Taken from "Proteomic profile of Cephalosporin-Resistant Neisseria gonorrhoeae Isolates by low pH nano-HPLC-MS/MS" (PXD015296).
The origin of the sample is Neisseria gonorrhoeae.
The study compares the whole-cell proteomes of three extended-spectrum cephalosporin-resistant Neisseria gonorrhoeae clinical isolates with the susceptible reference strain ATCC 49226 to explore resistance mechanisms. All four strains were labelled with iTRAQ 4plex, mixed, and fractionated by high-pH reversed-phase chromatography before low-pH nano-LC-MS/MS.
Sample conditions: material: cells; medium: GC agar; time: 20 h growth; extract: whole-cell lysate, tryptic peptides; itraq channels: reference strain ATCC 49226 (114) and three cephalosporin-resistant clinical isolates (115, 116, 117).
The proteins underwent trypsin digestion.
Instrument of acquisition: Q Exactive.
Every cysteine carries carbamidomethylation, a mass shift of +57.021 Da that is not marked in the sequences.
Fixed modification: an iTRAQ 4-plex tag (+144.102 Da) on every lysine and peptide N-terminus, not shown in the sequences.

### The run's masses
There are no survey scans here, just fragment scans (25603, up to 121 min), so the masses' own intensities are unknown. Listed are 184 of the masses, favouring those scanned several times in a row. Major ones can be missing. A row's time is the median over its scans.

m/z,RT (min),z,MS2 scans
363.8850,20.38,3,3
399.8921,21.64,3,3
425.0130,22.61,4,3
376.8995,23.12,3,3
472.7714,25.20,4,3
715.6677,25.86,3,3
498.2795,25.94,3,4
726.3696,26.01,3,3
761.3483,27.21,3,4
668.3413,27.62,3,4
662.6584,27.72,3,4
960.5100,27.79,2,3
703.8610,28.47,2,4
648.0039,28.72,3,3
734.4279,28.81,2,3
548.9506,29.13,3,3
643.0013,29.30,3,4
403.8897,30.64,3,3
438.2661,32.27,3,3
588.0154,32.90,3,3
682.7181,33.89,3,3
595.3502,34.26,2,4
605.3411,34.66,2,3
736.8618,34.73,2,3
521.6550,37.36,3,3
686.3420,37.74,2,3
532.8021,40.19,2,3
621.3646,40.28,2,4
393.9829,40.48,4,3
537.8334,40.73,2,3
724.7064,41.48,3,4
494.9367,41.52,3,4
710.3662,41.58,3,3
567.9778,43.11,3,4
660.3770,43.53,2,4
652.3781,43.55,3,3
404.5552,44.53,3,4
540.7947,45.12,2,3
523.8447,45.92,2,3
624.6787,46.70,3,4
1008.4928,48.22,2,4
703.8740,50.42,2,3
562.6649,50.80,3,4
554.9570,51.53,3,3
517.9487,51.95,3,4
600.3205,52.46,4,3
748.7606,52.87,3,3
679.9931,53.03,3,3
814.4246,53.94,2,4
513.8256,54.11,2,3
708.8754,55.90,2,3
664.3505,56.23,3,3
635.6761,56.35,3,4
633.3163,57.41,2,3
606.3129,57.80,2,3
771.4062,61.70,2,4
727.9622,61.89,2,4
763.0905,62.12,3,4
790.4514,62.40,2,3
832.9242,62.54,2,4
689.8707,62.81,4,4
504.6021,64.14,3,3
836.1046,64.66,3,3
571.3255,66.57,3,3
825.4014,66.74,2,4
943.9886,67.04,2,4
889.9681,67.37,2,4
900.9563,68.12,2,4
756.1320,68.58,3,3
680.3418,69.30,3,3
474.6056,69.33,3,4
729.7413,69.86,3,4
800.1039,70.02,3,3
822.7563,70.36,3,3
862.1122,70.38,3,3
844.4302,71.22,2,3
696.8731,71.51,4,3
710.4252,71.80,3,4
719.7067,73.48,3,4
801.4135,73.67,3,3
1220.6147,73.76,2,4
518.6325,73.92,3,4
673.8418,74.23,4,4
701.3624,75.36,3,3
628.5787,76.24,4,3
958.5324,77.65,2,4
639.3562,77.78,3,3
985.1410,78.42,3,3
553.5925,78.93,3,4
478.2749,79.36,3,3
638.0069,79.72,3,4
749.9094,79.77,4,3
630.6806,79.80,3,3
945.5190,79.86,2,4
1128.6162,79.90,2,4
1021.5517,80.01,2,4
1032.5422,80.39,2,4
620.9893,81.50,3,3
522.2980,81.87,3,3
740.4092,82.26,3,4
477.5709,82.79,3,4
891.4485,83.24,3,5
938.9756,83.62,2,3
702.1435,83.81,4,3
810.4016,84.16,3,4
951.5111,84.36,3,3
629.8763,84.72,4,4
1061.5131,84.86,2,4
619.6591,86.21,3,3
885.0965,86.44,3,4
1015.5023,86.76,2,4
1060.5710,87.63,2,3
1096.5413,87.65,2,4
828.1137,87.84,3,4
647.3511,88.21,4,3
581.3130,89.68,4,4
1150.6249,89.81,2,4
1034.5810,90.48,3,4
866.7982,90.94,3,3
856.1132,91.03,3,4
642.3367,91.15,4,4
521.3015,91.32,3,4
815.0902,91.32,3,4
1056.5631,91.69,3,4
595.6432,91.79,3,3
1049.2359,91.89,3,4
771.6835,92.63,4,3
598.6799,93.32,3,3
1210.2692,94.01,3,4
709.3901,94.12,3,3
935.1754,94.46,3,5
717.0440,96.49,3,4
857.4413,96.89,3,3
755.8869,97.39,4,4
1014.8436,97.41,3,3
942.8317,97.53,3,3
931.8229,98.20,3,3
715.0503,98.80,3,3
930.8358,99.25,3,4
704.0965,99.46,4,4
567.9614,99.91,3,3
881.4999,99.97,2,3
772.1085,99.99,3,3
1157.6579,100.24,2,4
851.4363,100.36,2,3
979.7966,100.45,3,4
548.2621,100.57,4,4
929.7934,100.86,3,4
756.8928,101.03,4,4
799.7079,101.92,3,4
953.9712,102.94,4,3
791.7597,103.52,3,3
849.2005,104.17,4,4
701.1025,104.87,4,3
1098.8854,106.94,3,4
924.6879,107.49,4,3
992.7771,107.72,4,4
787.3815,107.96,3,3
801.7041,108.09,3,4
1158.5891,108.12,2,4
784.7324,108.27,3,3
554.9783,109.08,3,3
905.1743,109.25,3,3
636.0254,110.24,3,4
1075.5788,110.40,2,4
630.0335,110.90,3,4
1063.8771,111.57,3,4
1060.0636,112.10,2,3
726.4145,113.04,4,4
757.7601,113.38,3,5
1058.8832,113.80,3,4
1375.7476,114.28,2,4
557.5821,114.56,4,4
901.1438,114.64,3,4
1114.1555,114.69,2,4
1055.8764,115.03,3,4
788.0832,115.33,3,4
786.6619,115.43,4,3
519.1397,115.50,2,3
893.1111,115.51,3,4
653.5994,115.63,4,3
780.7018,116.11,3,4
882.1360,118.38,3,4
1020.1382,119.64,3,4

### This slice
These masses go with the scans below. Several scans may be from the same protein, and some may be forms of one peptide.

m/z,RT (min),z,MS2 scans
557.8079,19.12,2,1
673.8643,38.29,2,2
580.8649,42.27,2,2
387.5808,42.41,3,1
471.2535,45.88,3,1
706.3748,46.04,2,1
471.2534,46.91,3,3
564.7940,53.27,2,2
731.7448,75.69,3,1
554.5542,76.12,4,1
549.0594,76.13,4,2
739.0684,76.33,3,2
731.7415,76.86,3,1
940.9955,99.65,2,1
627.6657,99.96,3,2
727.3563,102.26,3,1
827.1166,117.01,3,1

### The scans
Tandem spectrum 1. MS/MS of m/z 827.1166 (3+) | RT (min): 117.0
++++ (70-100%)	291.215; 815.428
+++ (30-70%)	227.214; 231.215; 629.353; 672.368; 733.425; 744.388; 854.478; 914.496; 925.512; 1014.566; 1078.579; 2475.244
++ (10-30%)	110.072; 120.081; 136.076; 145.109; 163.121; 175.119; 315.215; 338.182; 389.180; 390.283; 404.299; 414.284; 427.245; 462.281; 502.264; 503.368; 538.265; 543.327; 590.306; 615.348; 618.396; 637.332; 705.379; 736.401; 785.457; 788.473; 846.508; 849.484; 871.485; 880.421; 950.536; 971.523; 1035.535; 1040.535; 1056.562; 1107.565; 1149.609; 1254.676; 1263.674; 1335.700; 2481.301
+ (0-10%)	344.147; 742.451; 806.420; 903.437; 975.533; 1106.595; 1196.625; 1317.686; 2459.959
Possible sequences: no confident match

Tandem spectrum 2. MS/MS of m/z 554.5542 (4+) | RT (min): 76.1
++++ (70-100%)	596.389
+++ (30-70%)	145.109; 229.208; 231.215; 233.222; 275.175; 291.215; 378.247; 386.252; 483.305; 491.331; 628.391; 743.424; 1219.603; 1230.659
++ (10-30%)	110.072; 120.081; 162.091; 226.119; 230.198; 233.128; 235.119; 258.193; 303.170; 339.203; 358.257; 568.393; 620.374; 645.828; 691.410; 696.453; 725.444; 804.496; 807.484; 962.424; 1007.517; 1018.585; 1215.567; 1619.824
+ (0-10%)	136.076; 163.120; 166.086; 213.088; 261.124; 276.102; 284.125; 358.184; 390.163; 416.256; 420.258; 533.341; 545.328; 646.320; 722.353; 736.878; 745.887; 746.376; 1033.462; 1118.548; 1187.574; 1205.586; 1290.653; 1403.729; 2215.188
Possible sequences:
#1 LPQLPYEPDALSPHLSK and a sodium ion in place of a proton (+21.982 Da), position not fixed by the fragments (90%)
From: Superoxide dismutase (Q9F4F5)
Peak labels: 110.072 = immonium H, 136.076 = immonium Y, 145.109 = whole tag, 226.119 = internal-PQ, 230.198 = a_1, 233.128 = internal-PY-CO, 235.119 = internal-PH, 258.193 = b_1, 261.124 = internal-PY, 291.215 = y_1, 339.203 = internal-PQL, 378.247 = y_2, 390.163 = internal-PYE, 483.305 = b_3, 491.331 = y_3, 568.393 = a_4, 596.389 = b_4, 628.391 = y_4, 725.444 = y_5, 1219.603 = b_9, 1230.659 = y_10, 1290.653 = b_10, 1403.729 = b_11, 1619.824 = y_13, 2215.188 = p

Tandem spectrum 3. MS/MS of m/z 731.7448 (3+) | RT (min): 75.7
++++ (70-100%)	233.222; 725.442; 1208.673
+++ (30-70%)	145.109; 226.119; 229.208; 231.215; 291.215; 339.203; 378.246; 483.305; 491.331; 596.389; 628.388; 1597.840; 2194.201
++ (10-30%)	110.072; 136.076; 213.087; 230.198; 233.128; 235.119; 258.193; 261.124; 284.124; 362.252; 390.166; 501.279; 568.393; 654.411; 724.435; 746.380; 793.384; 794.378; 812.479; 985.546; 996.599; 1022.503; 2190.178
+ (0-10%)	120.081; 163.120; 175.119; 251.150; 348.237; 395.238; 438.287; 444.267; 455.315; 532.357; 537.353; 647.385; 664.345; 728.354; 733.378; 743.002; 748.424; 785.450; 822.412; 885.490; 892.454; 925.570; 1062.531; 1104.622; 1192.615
Relative to scan 2, this peptide measures about 21.98 Da lighter. Recurring here: scan 2's b_1, b_3, b_4, y_1, y_2, y_3, y_4 and y_5. Moved by the same mass: scan 2's y_10 to 1208.673, y_13 to 1597.840.
Possible sequences:
#1 LPQLPYEPDALSPHLSK (99%)
From: Superoxide dismutase (Q9F4F5)
Peak labels: 110.072 = immonium H, 136.076 = immonium Y, 145.109 = whole tag, 213.087 = internal-PD, 226.119 = internal-PQ, 230.198 = a_1, 233.128 = internal-PY-CO, 235.119 = internal-PH, 251.150 = internal-HL, 258.193 = b_1, 261.124 = internal-PY, 284.124 = internal-PDA, 291.215 = y_1, 339.203 = internal-PQL, 378.246 = y_2, 390.166 = internal-PYE, 455.315 = a_3, 483.305 = b_3, 491.331 = y_3, 568.393 = a_4, 596.389 = b_4, 628.388 = y_4, 725.442 = y_5, 812.479 = y_6, 925.570 = y_7, 985.546 = b_7, 996.599 = y_8, 1208.673 = y_10, 1597.840 = y_13
Likely interfering peptide: AVGEYEVEVALHTDAVAK [z=3] - 362.252 = y_2, 501.279 = b_4, 532.357 = y_4, 647.385 = y_5, 664.345 = b_5, 793.384 = b_6, 885.490 = y_7, 892.454 = b_7

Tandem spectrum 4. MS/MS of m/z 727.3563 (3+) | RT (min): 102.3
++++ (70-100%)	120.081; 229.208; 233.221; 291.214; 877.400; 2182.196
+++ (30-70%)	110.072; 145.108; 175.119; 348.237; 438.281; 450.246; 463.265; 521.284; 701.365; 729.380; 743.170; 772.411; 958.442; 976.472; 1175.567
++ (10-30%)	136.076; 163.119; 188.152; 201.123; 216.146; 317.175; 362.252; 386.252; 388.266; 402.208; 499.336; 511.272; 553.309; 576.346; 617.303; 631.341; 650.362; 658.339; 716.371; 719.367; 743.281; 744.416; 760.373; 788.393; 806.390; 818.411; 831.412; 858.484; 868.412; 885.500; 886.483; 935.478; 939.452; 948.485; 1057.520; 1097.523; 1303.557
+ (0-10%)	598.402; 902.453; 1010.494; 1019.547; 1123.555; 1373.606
Possible sequences: unknown

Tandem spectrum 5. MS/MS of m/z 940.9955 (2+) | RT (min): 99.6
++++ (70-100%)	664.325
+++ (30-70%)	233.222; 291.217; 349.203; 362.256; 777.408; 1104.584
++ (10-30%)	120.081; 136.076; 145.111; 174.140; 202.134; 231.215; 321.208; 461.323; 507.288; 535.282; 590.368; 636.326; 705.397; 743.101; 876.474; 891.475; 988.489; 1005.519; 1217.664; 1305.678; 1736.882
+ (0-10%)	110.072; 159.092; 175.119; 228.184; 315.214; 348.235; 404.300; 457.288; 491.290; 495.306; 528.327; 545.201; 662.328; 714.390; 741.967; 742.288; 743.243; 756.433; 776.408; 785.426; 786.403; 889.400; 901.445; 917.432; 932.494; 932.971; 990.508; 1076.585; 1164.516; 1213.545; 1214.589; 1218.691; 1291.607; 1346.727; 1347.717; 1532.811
Possible sequences:
#1 GFWEIVNWDEVAK (99%)
From: Superoxide dismutase (Q9F4F5)
Peak labels: 120.081 = immonium F, 145.111 = whole tag, 159.092 = immonium W, 174.140 = a_1, 202.134 = b_1, 291.217 = y_1, 321.208 = a_2, 349.203 = b_2, 362.256 = y_2, 461.323 = y_3, 507.288 = a_3, 535.282 = b_3, 545.201 = internal-NWDE, 590.368 = y_4, 636.326 = a_4, 664.325 = b_4, 705.397 = y_5, 777.408 = b_5, 876.474 = b_6, 891.475 = y_6, 932.494 = p-NH3(2+), 988.489 = y_7-NH3, 990.508 = b_7, 1005.519 = y_7, 1104.584 = y_8, 1217.664 = y_9, 1291.607 = b_9, 1346.727 = y_10, 1532.811 = y_11

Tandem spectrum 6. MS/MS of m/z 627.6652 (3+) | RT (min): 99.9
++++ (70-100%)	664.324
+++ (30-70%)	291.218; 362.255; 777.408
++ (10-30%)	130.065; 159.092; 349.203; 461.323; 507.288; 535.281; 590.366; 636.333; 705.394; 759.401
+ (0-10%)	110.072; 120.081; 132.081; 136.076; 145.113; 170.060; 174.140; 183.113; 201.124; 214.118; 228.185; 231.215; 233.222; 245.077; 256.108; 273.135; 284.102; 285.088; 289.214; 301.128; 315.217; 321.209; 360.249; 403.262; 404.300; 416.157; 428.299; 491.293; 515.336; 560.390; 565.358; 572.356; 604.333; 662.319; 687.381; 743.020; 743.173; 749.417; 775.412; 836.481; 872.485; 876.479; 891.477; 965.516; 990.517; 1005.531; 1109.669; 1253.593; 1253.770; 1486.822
Same neutral mass as scan 5, in a different charge state and at about the same time. Shared peaks include scan 5's b_7, y_1, y_2, y_3, y_4, y_5, y_6 and y_7.
Possible sequences:
#1 GFWEIVNWDEVAK (99%)
From: Superoxide dismutase (Q9F4F5)
Peak labels: 120.081 = immonium F, 159.092 = immonium W, 174.140 = a_1, 214.118 = internal-VN, 245.077 = internal-DE, 291.218 = y_1, 321.209 = a_2, 349.203 = b_2, 362.255 = y_2, 416.157 = internal-NWD, 461.323 = y_3, 507.288 = a_3, 535.281 = b_3, 572.356 = y_4-H2O, 590.366 = y_4, 636.333 = a_4, 664.324 = b_4, 687.381 = y_5-H2O, 705.394 = y_5, 749.417 = a_5, 759.401 = b_5-H2O, 777.408 = b_5, 876.479 = b_6, 891.477 = y_6, 990.517 = b_7, 1005.531 = y_7

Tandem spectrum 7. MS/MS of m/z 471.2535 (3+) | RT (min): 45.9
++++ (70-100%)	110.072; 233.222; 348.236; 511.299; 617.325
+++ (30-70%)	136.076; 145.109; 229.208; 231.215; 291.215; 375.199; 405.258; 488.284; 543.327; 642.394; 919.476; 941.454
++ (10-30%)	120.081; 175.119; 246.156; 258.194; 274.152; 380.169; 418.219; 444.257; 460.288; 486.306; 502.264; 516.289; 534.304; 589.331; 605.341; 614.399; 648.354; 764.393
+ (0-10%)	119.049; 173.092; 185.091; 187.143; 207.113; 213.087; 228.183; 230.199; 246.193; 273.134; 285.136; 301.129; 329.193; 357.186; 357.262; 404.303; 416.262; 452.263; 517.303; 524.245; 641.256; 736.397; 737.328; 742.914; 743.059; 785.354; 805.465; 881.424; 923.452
Possible sequences:
#1 ETLEFHYGK (99%)
From: Superoxide dismutase (Q9F4F5)
Peak labels: 110.072 = immonium H, 120.081 = immonium F, 136.076 = immonium Y, 145.109 = whole tag, 246.156 = a_1, 273.134 = internal-HY-CO, 274.152 = b_1, 285.136 = internal-FH, 291.215 = y_1, 301.129 = internal-HY, 348.236 = y_2, 357.186 = b_2-H2O, 375.199 = b_2, 460.288 = a_3, 488.284 = b_3, 511.299 = y_3, 589.331 = a_4, 617.325 = b_4, 648.354 = y_4, 736.397 = a_5, 764.393 = b_5

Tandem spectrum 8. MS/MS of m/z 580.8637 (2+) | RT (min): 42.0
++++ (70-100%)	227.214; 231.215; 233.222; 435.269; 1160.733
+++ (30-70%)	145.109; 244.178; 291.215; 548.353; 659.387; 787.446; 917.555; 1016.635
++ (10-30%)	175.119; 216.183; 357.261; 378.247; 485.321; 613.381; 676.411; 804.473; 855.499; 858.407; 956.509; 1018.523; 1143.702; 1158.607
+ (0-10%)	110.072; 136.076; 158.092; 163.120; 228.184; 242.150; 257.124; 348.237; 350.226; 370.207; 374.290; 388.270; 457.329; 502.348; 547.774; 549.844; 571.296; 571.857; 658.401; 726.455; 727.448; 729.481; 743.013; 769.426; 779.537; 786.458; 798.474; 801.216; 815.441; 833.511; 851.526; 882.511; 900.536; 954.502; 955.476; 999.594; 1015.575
Possible sequences:
#1 VLQQLGSK (99%)
From: Anthranilate phosphoribosyltransferase (trpD, Q5F7H5)
Peak labels: 145.109 = whole tag, 216.183 = a_1, 242.150 = internal-LQ, 244.178 = b_1, 257.124 = internal-QQ, 291.215 = y_1, 357.261 = b_2, 370.207 = internal-LQQ, 378.247 = y_2, 435.269 = y_3, 457.329 = a_3, 485.321 = b_3, 548.353 = y_4, 571.857 = p-H2O(2+), 613.381 = b_4, 658.401 = y_5-H2O, 659.387 = y_5-NH3, 676.411 = y_5, 786.458 = y_6-H2O, 787.446 = y_6-NH3, 804.473 = y_6, 900.536 = y_7-NH3, 917.555 = y_7, 1160.733 = p

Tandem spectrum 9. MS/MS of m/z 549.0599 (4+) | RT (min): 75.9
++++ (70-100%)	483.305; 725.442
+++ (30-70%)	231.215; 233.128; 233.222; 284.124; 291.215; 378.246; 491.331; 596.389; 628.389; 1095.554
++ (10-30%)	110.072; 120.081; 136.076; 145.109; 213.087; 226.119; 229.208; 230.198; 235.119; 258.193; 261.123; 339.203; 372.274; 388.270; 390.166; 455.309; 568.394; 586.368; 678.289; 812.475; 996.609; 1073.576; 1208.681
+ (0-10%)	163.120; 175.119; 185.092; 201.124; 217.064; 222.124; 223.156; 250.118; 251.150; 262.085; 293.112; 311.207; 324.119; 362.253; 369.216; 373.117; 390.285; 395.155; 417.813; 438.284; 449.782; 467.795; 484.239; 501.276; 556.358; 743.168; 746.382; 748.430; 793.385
The same neutral mass as scan 3, at another charge and at about the same time. Shared peaks include scan 3's b_4, y_1, y_2, y_3, y_4, y_5, y_6 and y_10.
Possible sequences:
#1 LPQLPYEPDALSPHLSK (99%)
From: Superoxide dismutase (Q9F4F5)
Peak labels: 110.072 = immonium H, 136.076 = immonium Y, 145.109 = whole tag, 185.092 = internal-SP, 201.124 = internal-LS, 213.087 = internal-PD, 223.156 = internal-HL-CO, 226.119 = internal-PQ, 230.198 = a_1, 233.128 = internal-PY-CO, 235.119 = internal-PH, 251.150 = internal-HL, 258.193 = b_1, 261.123 = internal-PY, 284.124 = internal-PDA, 291.215 = y_1, 293.112 = internal-YE, 339.203 = internal-PQL, 369.216 = internal-ALSP, 378.246 = y_2, 390.166 = internal-PYE, 455.309 = a_3, 483.305 = b_3, 484.239 = internal-PDALS, 491.331 = y_3, 568.394 = a_4, 596.389 = b_4, 628.389 = y_4, 725.442 = y_5, 812.475 = y_6, 1208.681 = y_10

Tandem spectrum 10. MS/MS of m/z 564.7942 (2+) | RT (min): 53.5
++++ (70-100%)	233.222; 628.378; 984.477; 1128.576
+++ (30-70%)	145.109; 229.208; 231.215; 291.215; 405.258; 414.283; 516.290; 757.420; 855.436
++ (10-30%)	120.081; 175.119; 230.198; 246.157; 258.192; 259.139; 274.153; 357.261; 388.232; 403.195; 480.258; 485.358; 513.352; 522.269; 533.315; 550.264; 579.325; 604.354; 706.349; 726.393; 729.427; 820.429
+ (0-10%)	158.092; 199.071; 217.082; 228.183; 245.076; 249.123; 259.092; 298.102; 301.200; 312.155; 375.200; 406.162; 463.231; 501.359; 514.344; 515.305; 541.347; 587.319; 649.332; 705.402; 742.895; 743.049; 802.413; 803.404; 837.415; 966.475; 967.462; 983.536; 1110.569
Possible sequences:
#1 EEFVGFTR (99%)
From: Anthranilate phosphoribosyltransferase (trpD, Q5F7H5)
Peak labels: 120.081 = immonium F, 145.109 = whole tag, 158.092 = y_1-NH3, 175.119 = y_1, 246.157 = a_1, 259.139 = y_2-NH3, 274.153 = b_1, 375.200 = a_2, 403.195 = b_2, 463.231 = y_4-NH3, 480.258 = y_4, 522.269 = a_3, 550.264 = b_3, 579.325 = y_5, 649.332 = b_4, 706.349 = b_5, 726.393 = y_6, 855.436 = y_7, 1128.576 = p
Likely interfering peptide: IVGVDEIDTAQNK [z=3] - 291.215 = y_1, 357.261 = b_2, 405.258 = y_2, 414.283 = b_3, 513.352 = b_4, 533.315 = y_3, 604.354 = y_4, 628.378 = b_5, 705.402 = y_5, 757.420 = b_6, 820.429 = y_6

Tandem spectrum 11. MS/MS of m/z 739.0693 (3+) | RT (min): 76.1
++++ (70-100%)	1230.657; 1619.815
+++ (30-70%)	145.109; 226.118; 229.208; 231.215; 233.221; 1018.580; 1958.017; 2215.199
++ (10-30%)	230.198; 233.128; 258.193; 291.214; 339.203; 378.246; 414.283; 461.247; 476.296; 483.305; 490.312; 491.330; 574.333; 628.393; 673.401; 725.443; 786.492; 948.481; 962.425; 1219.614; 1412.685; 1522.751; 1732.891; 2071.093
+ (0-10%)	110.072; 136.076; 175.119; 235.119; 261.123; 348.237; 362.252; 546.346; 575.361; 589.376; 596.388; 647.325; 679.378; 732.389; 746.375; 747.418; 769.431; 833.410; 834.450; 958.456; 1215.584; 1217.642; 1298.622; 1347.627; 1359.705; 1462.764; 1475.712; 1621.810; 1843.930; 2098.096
Same neutral mass as scan 2, at another charge and at about the same time. Recurring here: scan 2's b_9, y_1, y_2, y_3, y_4, y_5, y_10 and y_13.
Possible sequences:
#1 LPQLPYEPDALSPHLSK with a sodium ion in place of a proton (+21.982 Da) (unlocalised) (90%)
From: Superoxide dismutase (Q9F4F5)
Peak labels: 110.072 = immonium H, 136.076 = immonium Y, 145.109 = whole tag, 226.118 = internal-PQ, 230.198 = a_1, 233.128 = internal-PY-CO, 235.119 = internal-PH, 258.193 = b_1, 261.123 = internal-PY, 291.214 = y_1, 339.203 = internal-PQL, 378.246 = y_2, 483.305 = b_3, 491.330 = y_3, 596.388 = b_4, 628.393 = y_4, 725.443 = y_5, 1219.614 = b_9, 1230.657 = y_10, 1359.705 = y_11, 1522.751 = y_12, 1619.815 = y_13, 1732.891 = y_14, 1843.930 = y_15-NH3, 1958.017 = y_16, 2215.199 = p

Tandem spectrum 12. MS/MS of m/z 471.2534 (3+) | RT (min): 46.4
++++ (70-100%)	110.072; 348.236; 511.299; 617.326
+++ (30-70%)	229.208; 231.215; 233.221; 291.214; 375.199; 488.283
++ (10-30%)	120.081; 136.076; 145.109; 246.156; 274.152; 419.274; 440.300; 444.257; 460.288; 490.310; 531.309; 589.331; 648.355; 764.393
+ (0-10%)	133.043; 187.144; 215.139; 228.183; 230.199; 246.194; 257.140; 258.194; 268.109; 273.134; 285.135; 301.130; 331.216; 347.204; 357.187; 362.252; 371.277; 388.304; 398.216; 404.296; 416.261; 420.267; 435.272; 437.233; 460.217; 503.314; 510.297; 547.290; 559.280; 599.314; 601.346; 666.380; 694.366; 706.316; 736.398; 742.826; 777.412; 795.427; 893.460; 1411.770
Same precursor as scan 7. The peaks in common include scan 7's b_2, b_3, b_4, b_5, y_1, y_2, y_3 and y_4.
Possible sequences:
#1 ETLEFHYGK (99%)
From: Superoxide dismutase (Q9F4F5)
Peak labels: 110.072 = immonium H, 120.081 = immonium F, 136.076 = immonium Y, 145.109 = whole tag, 187.144 = internal-TL-CO, 215.139 = internal-TL, 246.156 = a_1, 257.140 = internal-FH-CO, 273.134 = internal-HY-CO, 274.152 = b_1, 285.135 = internal-FH, 291.214 = y_1, 301.130 = internal-HY, 347.204 = a_2, 348.236 = y_2, 357.187 = b_2-H2O, 375.199 = b_2, 398.216 = y_5(2+), 460.288 = a_3, 488.283 = b_3, 511.299 = y_3, 589.331 = a_4, 599.314 = b_4-H2O, 617.326 = b_4, 648.355 = y_4, 736.398 = a_5, 764.393 = b_5, 795.427 = y_5

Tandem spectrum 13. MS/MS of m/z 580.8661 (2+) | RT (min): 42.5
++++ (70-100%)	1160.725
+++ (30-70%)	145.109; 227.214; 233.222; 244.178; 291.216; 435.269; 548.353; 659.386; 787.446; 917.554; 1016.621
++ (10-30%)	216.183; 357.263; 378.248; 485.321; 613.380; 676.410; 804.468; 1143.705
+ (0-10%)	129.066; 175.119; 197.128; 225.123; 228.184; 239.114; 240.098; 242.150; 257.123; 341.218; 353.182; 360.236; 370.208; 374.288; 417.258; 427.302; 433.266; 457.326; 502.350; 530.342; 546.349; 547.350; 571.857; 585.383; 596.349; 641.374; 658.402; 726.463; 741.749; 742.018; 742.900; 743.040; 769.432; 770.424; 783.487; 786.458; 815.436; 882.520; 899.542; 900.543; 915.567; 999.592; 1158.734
The same precursor as scan 8. Recurring here: scan 8's b_4, y_1, y_2, y_3, y_4, y_5, y_6 and y_7.
Possible sequences:
#1 VLQQLGSK (99%)
From: Anthranilate phosphoribosyltransferase (trpD, Q5F7H5)
Peak labels: 145.109 = whole tag, 216.183 = a_1, 242.150 = internal-LQ, 244.178 = b_1, 257.123 = internal-QQ, 291.216 = y_1, 357.263 = b_2, 360.236 = y_2-H2O, 370.208 = internal-LQQ, 378.248 = y_2, 417.258 = y_3-H2O, 435.269 = y_3, 457.326 = a_3, 485.321 = b_3, 530.342 = y_4-H2O, 548.353 = y_4, 571.857 = p-H2O(2+), 585.383 = a_4, 596.349 = b_4-NH3, 613.380 = b_4, 658.402 = y_5-H2O, 659.386 = y_5-NH3, 676.410 = y_5, 726.463 = b_5, 783.487 = b_6, 786.458 = y_6-H2O, 787.446 = y_6-NH3, 804.468 = y_6, 899.542 = y_7-H2O, 917.554 = y_7, 1160.725 = p

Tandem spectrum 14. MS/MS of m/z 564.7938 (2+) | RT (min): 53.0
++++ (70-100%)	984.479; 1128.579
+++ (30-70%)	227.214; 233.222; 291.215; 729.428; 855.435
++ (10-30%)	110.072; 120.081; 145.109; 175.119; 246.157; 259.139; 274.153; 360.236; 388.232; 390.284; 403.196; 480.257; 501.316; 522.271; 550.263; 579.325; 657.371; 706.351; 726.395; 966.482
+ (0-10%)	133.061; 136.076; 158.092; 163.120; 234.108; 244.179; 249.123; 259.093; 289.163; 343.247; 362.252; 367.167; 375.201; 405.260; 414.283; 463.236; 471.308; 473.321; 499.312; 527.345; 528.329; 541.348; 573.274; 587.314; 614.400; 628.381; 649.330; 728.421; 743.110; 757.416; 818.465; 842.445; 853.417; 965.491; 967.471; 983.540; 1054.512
Same precursor as scan 10. Shared peaks include that scan's b_3, b_4, b_5, y_1, y_4, y_5, y_6 and y_7.
Possible sequences:
#1 EEFVGFTR (99%)
From: Anthranilate phosphoribosyltransferase (trpD, Q5F7H5)
Peak labels: 120.081 = immonium F, 145.109 = whole tag, 158.092 = y_1-NH3, 175.119 = y_1, 246.157 = a_1, 259.139 = y_2-NH3, 274.153 = b_1, 375.201 = a_2, 403.196 = b_2, 463.236 = y_4-NH3, 480.257 = y_4, 522.271 = a_3, 550.263 = b_3, 579.325 = y_5, 649.330 = b_4, 706.351 = b_5, 726.395 = y_6, 853.417 = b_6, 855.435 = y_7, 1128.579 = p

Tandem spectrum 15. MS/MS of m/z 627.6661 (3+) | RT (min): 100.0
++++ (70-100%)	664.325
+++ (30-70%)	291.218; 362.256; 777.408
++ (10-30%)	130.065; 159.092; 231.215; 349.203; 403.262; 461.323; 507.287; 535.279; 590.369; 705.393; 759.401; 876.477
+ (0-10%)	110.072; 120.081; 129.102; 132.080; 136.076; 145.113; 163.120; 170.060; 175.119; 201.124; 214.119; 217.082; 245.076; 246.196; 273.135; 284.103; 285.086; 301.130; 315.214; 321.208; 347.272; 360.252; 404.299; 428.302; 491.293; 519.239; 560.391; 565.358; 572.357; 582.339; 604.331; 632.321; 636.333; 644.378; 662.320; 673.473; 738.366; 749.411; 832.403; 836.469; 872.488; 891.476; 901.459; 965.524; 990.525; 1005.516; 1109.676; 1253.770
The same neutral mass as scan 5, at another charge and at about the same time. Shared peaks include that scan's b_7, y_1, y_2, y_3, y_4, y_5, y_6 and y_7.
Possible sequences:
#1 GFWEIVNWDEVAK (99%)
From: Superoxide dismutase (Q9F4F5)
Peak labels: 120.081 = immonium F, 159.092 = immonium W, 214.119 = internal-VN, 217.082 = internal-DE-CO, 245.076 = internal-DE, 273.135 = internal-NW-CO, 291.218 = y_1, 301.130 = internal-NW, 321.208 = a_2, 349.203 = b_2, 362.256 = y_2, 461.323 = y_3, 507.287 = a_3, 535.279 = b_3, 572.357 = y_4-H2O, 590.369 = y_4, 636.333 = a_4, 664.325 = b_4, 705.393 = y_5, 749.411 = a_5, 759.401 = b_5-H2O, 777.408 = b_5, 876.477 = b_6, 891.476 = y_6, 990.525 = b_7, 1005.516 = y_7

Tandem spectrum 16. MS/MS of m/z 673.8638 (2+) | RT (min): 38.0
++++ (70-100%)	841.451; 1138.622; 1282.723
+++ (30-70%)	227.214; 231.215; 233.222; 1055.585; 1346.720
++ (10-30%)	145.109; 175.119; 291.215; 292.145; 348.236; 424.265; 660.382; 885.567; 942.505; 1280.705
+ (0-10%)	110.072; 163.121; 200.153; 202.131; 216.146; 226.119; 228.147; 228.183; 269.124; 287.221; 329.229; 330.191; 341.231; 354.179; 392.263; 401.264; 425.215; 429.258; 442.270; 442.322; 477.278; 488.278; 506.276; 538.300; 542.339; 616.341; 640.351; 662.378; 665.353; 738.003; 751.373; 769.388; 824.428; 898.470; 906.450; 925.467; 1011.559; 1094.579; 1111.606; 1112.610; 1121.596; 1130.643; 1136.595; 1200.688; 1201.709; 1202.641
Possible sequences:
#1 M(ox)ITPQQAIER (99%)
From: Anthranilate phosphoribosyltransferase (trpD, Q5F7H5)
Peak labels: 145.109 = whole tag, 175.119 = y_1, 292.145 = b_1, 341.231 = b_2-CH4SO, 354.179 = internal-PQQ, 425.215 = internal-PQQA, 488.278 = y_4, 506.276 = b_3, 538.300 = internal-PQQAI, 616.341 = y_5, 665.353 = p-NH3(2+), 824.428 = y_7-NH3, 841.451 = y_7, 925.467 = y_8-NH3, 942.505 = y_8, 1055.585 = y_9, 1346.720 = p

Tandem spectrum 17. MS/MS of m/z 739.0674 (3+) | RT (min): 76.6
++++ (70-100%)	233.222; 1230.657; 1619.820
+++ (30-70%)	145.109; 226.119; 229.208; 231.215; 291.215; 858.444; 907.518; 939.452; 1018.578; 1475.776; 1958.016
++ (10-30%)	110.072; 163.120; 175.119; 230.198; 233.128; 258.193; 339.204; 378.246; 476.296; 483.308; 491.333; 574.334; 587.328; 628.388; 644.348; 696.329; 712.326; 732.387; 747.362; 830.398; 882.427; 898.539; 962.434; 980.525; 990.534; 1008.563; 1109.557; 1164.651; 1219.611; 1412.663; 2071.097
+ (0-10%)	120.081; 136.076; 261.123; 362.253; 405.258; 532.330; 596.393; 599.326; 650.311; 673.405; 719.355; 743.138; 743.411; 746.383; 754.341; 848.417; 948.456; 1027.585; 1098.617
Same precursor as scan 11. Recurring here: scan 11's b_9, y_1, y_2, y_3, y_4, y_10, y_13 and y_16.
Possible sequences:
#1 LPQLPYEPDALSPHLSK with a sodium ion in place of a proton (+21.982 Da) (unlocalised) (90%)
From: Superoxide dismutase (Q9F4F5)
Peak labels: 110.072 = immonium H, 136.076 = immonium Y, 145.109 = whole tag, 230.198 = a_1, 258.193 = b_1, 291.215 = y_1, 339.204 = internal-PQL, 378.246 = y_2, 483.308 = b_3, 491.333 = y_3, 596.393 = b_4, 628.388 = y_4, 858.444 = y_14-NH3(2+), 1219.611 = b_9, 1230.657 = y_10, 1619.820 = y_13, 1958.016 = y_16

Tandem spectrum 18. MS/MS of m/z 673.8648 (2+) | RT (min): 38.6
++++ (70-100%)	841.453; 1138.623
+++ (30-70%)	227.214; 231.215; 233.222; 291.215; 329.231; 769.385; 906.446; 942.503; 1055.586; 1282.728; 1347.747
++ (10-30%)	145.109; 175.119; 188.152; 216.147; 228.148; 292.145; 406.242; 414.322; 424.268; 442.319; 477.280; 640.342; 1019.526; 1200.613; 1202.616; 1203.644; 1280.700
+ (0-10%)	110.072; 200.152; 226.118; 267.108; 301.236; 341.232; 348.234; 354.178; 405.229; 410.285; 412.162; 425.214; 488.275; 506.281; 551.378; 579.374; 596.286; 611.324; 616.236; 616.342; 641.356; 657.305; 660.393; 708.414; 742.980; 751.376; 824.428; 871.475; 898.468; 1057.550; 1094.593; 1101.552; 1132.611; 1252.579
Same precursor as scan 16. The peaks in common include that scan's b_1, b_3, y_1, y_5, y_7, y_8 and y_9.
Possible sequences:
#1 M(ox)ITPQQAIER (99%)
From: Anthranilate phosphoribosyltransferase (trpD, Q5F7H5)
Peak labels: 145.109 = whole tag, 175.119 = y_1, 292.145 = b_1, 341.232 = b_2-CH4SO, 405.229 = b_2, 506.281 = b_3, 616.342 = y_5, 824.428 = y_7-NH3, 841.453 = y_7, 942.503 = y_8, 1055.586 = y_9
Likely interfering peptide: ALLHEYADK [z=2] - 291.215 = y_1, 329.231 = b_2, 406.242 = y_2, 477.280 = y_3, 579.374 = b_4, 640.342 = y_4, 708.414 = b_5, 769.385 = y_5, 871.475 = b_6, 906.446 = y_6, 1019.526 = y_7, 1057.550 = b_8, 1132.611 = y_8

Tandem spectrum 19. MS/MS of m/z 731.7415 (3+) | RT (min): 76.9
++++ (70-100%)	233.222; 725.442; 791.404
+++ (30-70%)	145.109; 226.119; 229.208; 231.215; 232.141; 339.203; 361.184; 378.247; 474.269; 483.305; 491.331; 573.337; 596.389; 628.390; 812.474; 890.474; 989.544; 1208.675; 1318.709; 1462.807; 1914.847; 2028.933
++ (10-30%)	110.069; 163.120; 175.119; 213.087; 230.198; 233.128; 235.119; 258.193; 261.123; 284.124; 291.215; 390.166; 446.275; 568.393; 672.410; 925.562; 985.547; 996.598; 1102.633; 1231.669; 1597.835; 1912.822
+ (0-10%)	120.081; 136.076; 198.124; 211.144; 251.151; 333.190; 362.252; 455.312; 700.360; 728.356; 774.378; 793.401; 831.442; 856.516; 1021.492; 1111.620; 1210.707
The same neutral mass as scan 9, in a different charge state. Shared peaks include that scan's b_4, y_1, y_2, y_3, y_4, y_5, y_6 and y_10.
Possible sequences:
#1 LPQLPYEPDALSPHLSK (99%)
From: Superoxide dismutase (Q9F4F5)
Peak labels: 110.069 = immonium H, 136.076 = immonium Y, 145.109 = whole tag, 230.198 = a_1, 258.193 = b_1, 284.124 = internal-PDA, 291.215 = y_1, 339.203 = internal-PQL, 378.247 = y_2, 390.166 = internal-PYE, 455.312 = a_3, 483.305 = b_3, 491.331 = y_3, 568.393 = a_4, 596.389 = b_4, 628.390 = y_4, 725.442 = y_5, 812.474 = y_6, 925.562 = y_7, 985.547 = b_7, 996.598 = y_8, 1111.620 = y_9, 1208.675 = y_10, 1597.835 = y_13

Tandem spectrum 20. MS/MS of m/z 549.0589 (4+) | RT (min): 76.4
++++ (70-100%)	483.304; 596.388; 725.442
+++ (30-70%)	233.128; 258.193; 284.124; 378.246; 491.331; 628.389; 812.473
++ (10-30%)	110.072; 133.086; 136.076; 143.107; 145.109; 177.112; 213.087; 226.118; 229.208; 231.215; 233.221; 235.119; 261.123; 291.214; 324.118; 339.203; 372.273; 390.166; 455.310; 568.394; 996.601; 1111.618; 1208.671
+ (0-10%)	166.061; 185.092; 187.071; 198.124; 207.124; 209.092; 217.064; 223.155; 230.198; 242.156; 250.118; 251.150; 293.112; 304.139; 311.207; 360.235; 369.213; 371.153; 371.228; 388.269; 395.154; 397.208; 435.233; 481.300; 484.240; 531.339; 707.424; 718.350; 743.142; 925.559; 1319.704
The same neutral mass as scan 19, at another charge and at about the same time. Shared peaks include that scan's y_3, y_4, y_5, y_6, y_7, y_8, y_9 and y_10.
Possible sequences:
#1 LPQLPYEPDALSPHLSK (99%)
From: Superoxide dismutase (Q9F4F5)
Peak labels: 110.072 = immonium H, 136.076 = immonium Y, 145.109 = whole tag, 185.092 = internal-SP, 187.071 = internal-DA, 198.124 = internal-PQ-CO, 207.124 = internal-PH-CO, 213.087 = internal-PD, 223.155 = internal-HL-CO, 226.118 = internal-PQ, 230.198 = a_1, 233.128 = internal-PY-CO, 235.119 = internal-PH, 251.150 = internal-HL, 258.193 = b_1, 261.123 = internal-PY, 284.124 = internal-PDA, 291.214 = y_1, 293.112 = internal-YE, 339.203 = internal-PQL, 360.235 = y_2-H2O, 369.213 = internal-ALSP, 378.246 = y_2, 390.166 = internal-PYE, 397.208 = internal-PDAL, 435.233 = internal-LSPH, 455.310 = a_3, 483.304 = b_3, 484.240 = internal-PDALS, 491.331 = y_3, 568.394 = a_4, 596.388 = b_4, 628.389 = y_4, 725.442 = y_5, 812.473 = y_6, 925.559 = y_7, 996.601 = y_8, 1111.618 = y_9, 1208.671 = y_10, 1319.704 = y_11-H2O

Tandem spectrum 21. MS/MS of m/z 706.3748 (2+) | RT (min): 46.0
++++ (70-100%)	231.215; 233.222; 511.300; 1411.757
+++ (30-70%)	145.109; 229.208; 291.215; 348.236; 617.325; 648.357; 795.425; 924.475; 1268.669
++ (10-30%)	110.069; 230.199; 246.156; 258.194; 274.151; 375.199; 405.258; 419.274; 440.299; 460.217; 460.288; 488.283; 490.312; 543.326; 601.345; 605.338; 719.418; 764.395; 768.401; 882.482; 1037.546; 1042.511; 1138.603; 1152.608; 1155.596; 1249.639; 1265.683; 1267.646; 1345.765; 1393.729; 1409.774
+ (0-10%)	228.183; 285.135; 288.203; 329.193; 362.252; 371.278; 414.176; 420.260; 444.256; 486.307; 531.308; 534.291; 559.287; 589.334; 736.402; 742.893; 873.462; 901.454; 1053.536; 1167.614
Same neutral mass as scan 12, in a different charge state and at about the same time. Shared peaks include that scan's b_3, b_4, b_5, y_1, y_2, y_3, y_4 and y_5.
Possible sequences:
#1 ETLEFHYGK (99%)
From: Superoxide dismutase (Q9F4F5)
Peak labels: 145.109 = whole tag, 246.156 = a_1, 274.151 = b_1, 291.215 = y_1, 348.236 = y_2, 375.199 = b_2, 414.176 = internal-EFH, 460.288 = a_3, 488.283 = b_3, 511.300 = y_3, 589.334 = a_4, 617.325 = b_4, 648.357 = y_4, 736.402 = a_5, 764.395 = b_5, 795.425 = y_5, 873.462 = a_6, 901.454 = b_6, 924.475 = y_6, 1037.546 = y_7, 1138.603 = y_8
Likely interfering peptide: ILCYTQAGAK [z=2] - 362.252 = y_2, 371.278 = b_2, 419.274 = y_3, 490.312 = y_4, 531.308 = b_3, 719.418 = y_6, 882.482 = y_7, 1042.511 = y_8, 1155.596 = y_9

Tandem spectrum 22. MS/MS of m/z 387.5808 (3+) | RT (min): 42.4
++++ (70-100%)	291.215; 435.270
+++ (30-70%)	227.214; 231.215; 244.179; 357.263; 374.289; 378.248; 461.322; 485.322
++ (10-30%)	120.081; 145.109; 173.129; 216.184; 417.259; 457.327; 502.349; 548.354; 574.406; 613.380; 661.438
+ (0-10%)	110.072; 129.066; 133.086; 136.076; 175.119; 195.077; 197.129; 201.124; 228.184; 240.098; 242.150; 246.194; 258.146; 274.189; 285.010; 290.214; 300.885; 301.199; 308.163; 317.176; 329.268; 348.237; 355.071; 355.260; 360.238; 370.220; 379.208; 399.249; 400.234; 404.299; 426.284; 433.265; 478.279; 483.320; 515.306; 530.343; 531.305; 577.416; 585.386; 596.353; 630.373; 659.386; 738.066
Same neutral mass as scan 13, at another charge and at about the same time. The peaks in common include that scan's b_1, b_2, b_3, b_4, y_1, y_2, y_3 and y_4.
Possible sequences:
#1 VLQQLGSK (99%)
From: Anthranilate phosphoribosyltransferase (trpD, Q5F7H5)
Peak labels: 145.109 = whole tag, 216.184 = a_1, 242.150 = internal-LQ, 244.179 = b_1, 258.146 = internal-LGS, 274.189 = y_1-NH3, 291.215 = y_1, 329.268 = a_2, 357.263 = b_2, 360.238 = y_2-H2O, 378.248 = y_2, 417.259 = y_3-H2O, 435.270 = y_3, 457.327 = a_3, 485.322 = b_3, 530.343 = y_4-H2O, 548.354 = y_4, 585.386 = a_4, 596.353 = b_4-NH3, 613.380 = b_4, 659.386 = y_5-NH3

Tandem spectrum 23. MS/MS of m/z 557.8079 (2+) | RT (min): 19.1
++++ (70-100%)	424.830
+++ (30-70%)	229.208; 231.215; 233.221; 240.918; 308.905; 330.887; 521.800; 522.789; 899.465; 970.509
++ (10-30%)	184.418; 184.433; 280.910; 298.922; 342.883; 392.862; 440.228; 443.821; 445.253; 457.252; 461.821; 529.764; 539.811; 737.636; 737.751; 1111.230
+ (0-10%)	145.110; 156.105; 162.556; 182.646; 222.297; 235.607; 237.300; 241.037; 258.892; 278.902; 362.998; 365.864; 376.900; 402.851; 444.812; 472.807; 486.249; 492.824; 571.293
Possible sequences:
#1 ASAAVNPGQR (80%)
#2 something else (20%)
From: Probable ATP-binding protein YheS (yheS_1, A0AB74EB23), if the peptide is right
Peak labels: 145.110 = whole tag, 440.228 = y_4-NH3, 445.253 = b_4, 457.252 = y_4, 571.293 = y_5, 899.465 = y_9

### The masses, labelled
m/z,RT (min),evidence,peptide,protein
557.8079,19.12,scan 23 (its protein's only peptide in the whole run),ASAAVNPGQR (uncertain),"Probable ATP-binding protein YheS (A0AB74EB23), if the peptide is right (rests on one peptide)"
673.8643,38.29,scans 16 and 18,M(ox)ITPQQAIER,trpD
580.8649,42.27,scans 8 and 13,VLQQLGSK,trpD
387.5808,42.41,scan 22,VLQQLGSK,trpD
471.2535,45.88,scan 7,ETLEFHYGK,Superoxide dismutase (Q9F4F5)
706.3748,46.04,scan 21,ETLEFHYGK,Superoxide dismutase (Q9F4F5)
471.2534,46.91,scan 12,ETLEFHYGK,Superoxide dismutase (Q9F4F5)
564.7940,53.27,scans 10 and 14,EEFVGFTR,trpD
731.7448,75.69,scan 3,LPQLPYEPDALSPHLSK,Superoxide dismutase (Q9F4F5)
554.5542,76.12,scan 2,"LPQLPYEPDALSPHLSK and a sodium ion in place of a proton (+21.982 Da), position not fixed by the fragments",Superoxide dismutase (Q9F4F5)
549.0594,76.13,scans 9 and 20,LPQLPYEPDALSPHLSK,Superoxide dismutase (Q9F4F5)
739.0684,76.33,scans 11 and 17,"LPQLPYEPDALSPHLSK, carrying a sodium ion in place of a proton (+21.982 Da) at an undetermined site",Superoxide dismutase (Q9F4F5)
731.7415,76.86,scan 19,LPQLPYEPDALSPHLSK,Superoxide dismutase (Q9F4F5)
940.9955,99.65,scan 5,GFWEIVNWDEVAK,Superoxide dismutase (Q9F4F5)
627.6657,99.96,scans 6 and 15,GFWEIVNWDEVAK,Superoxide dismutase (Q9F4F5)
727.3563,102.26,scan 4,no label,-
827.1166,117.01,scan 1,no label,-

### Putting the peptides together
- Scans 2, 3, 5, 6, 7, 9, 11, 12, 15, 17, 19, 20 and 21: 3 peptides of Superoxide dismutase (Q9F4F5). These scans cover residues 5-30 and 177-189 of its 193 residues.
- Scans 8, 10, 13, 14, 16, 18 and 22: 3 peptides of Anthranilate phosphoribosyltransferase (trpD, Q5F7H5). These scans cover residues 1-10, 209-216 and 332-339 of its 342 residues.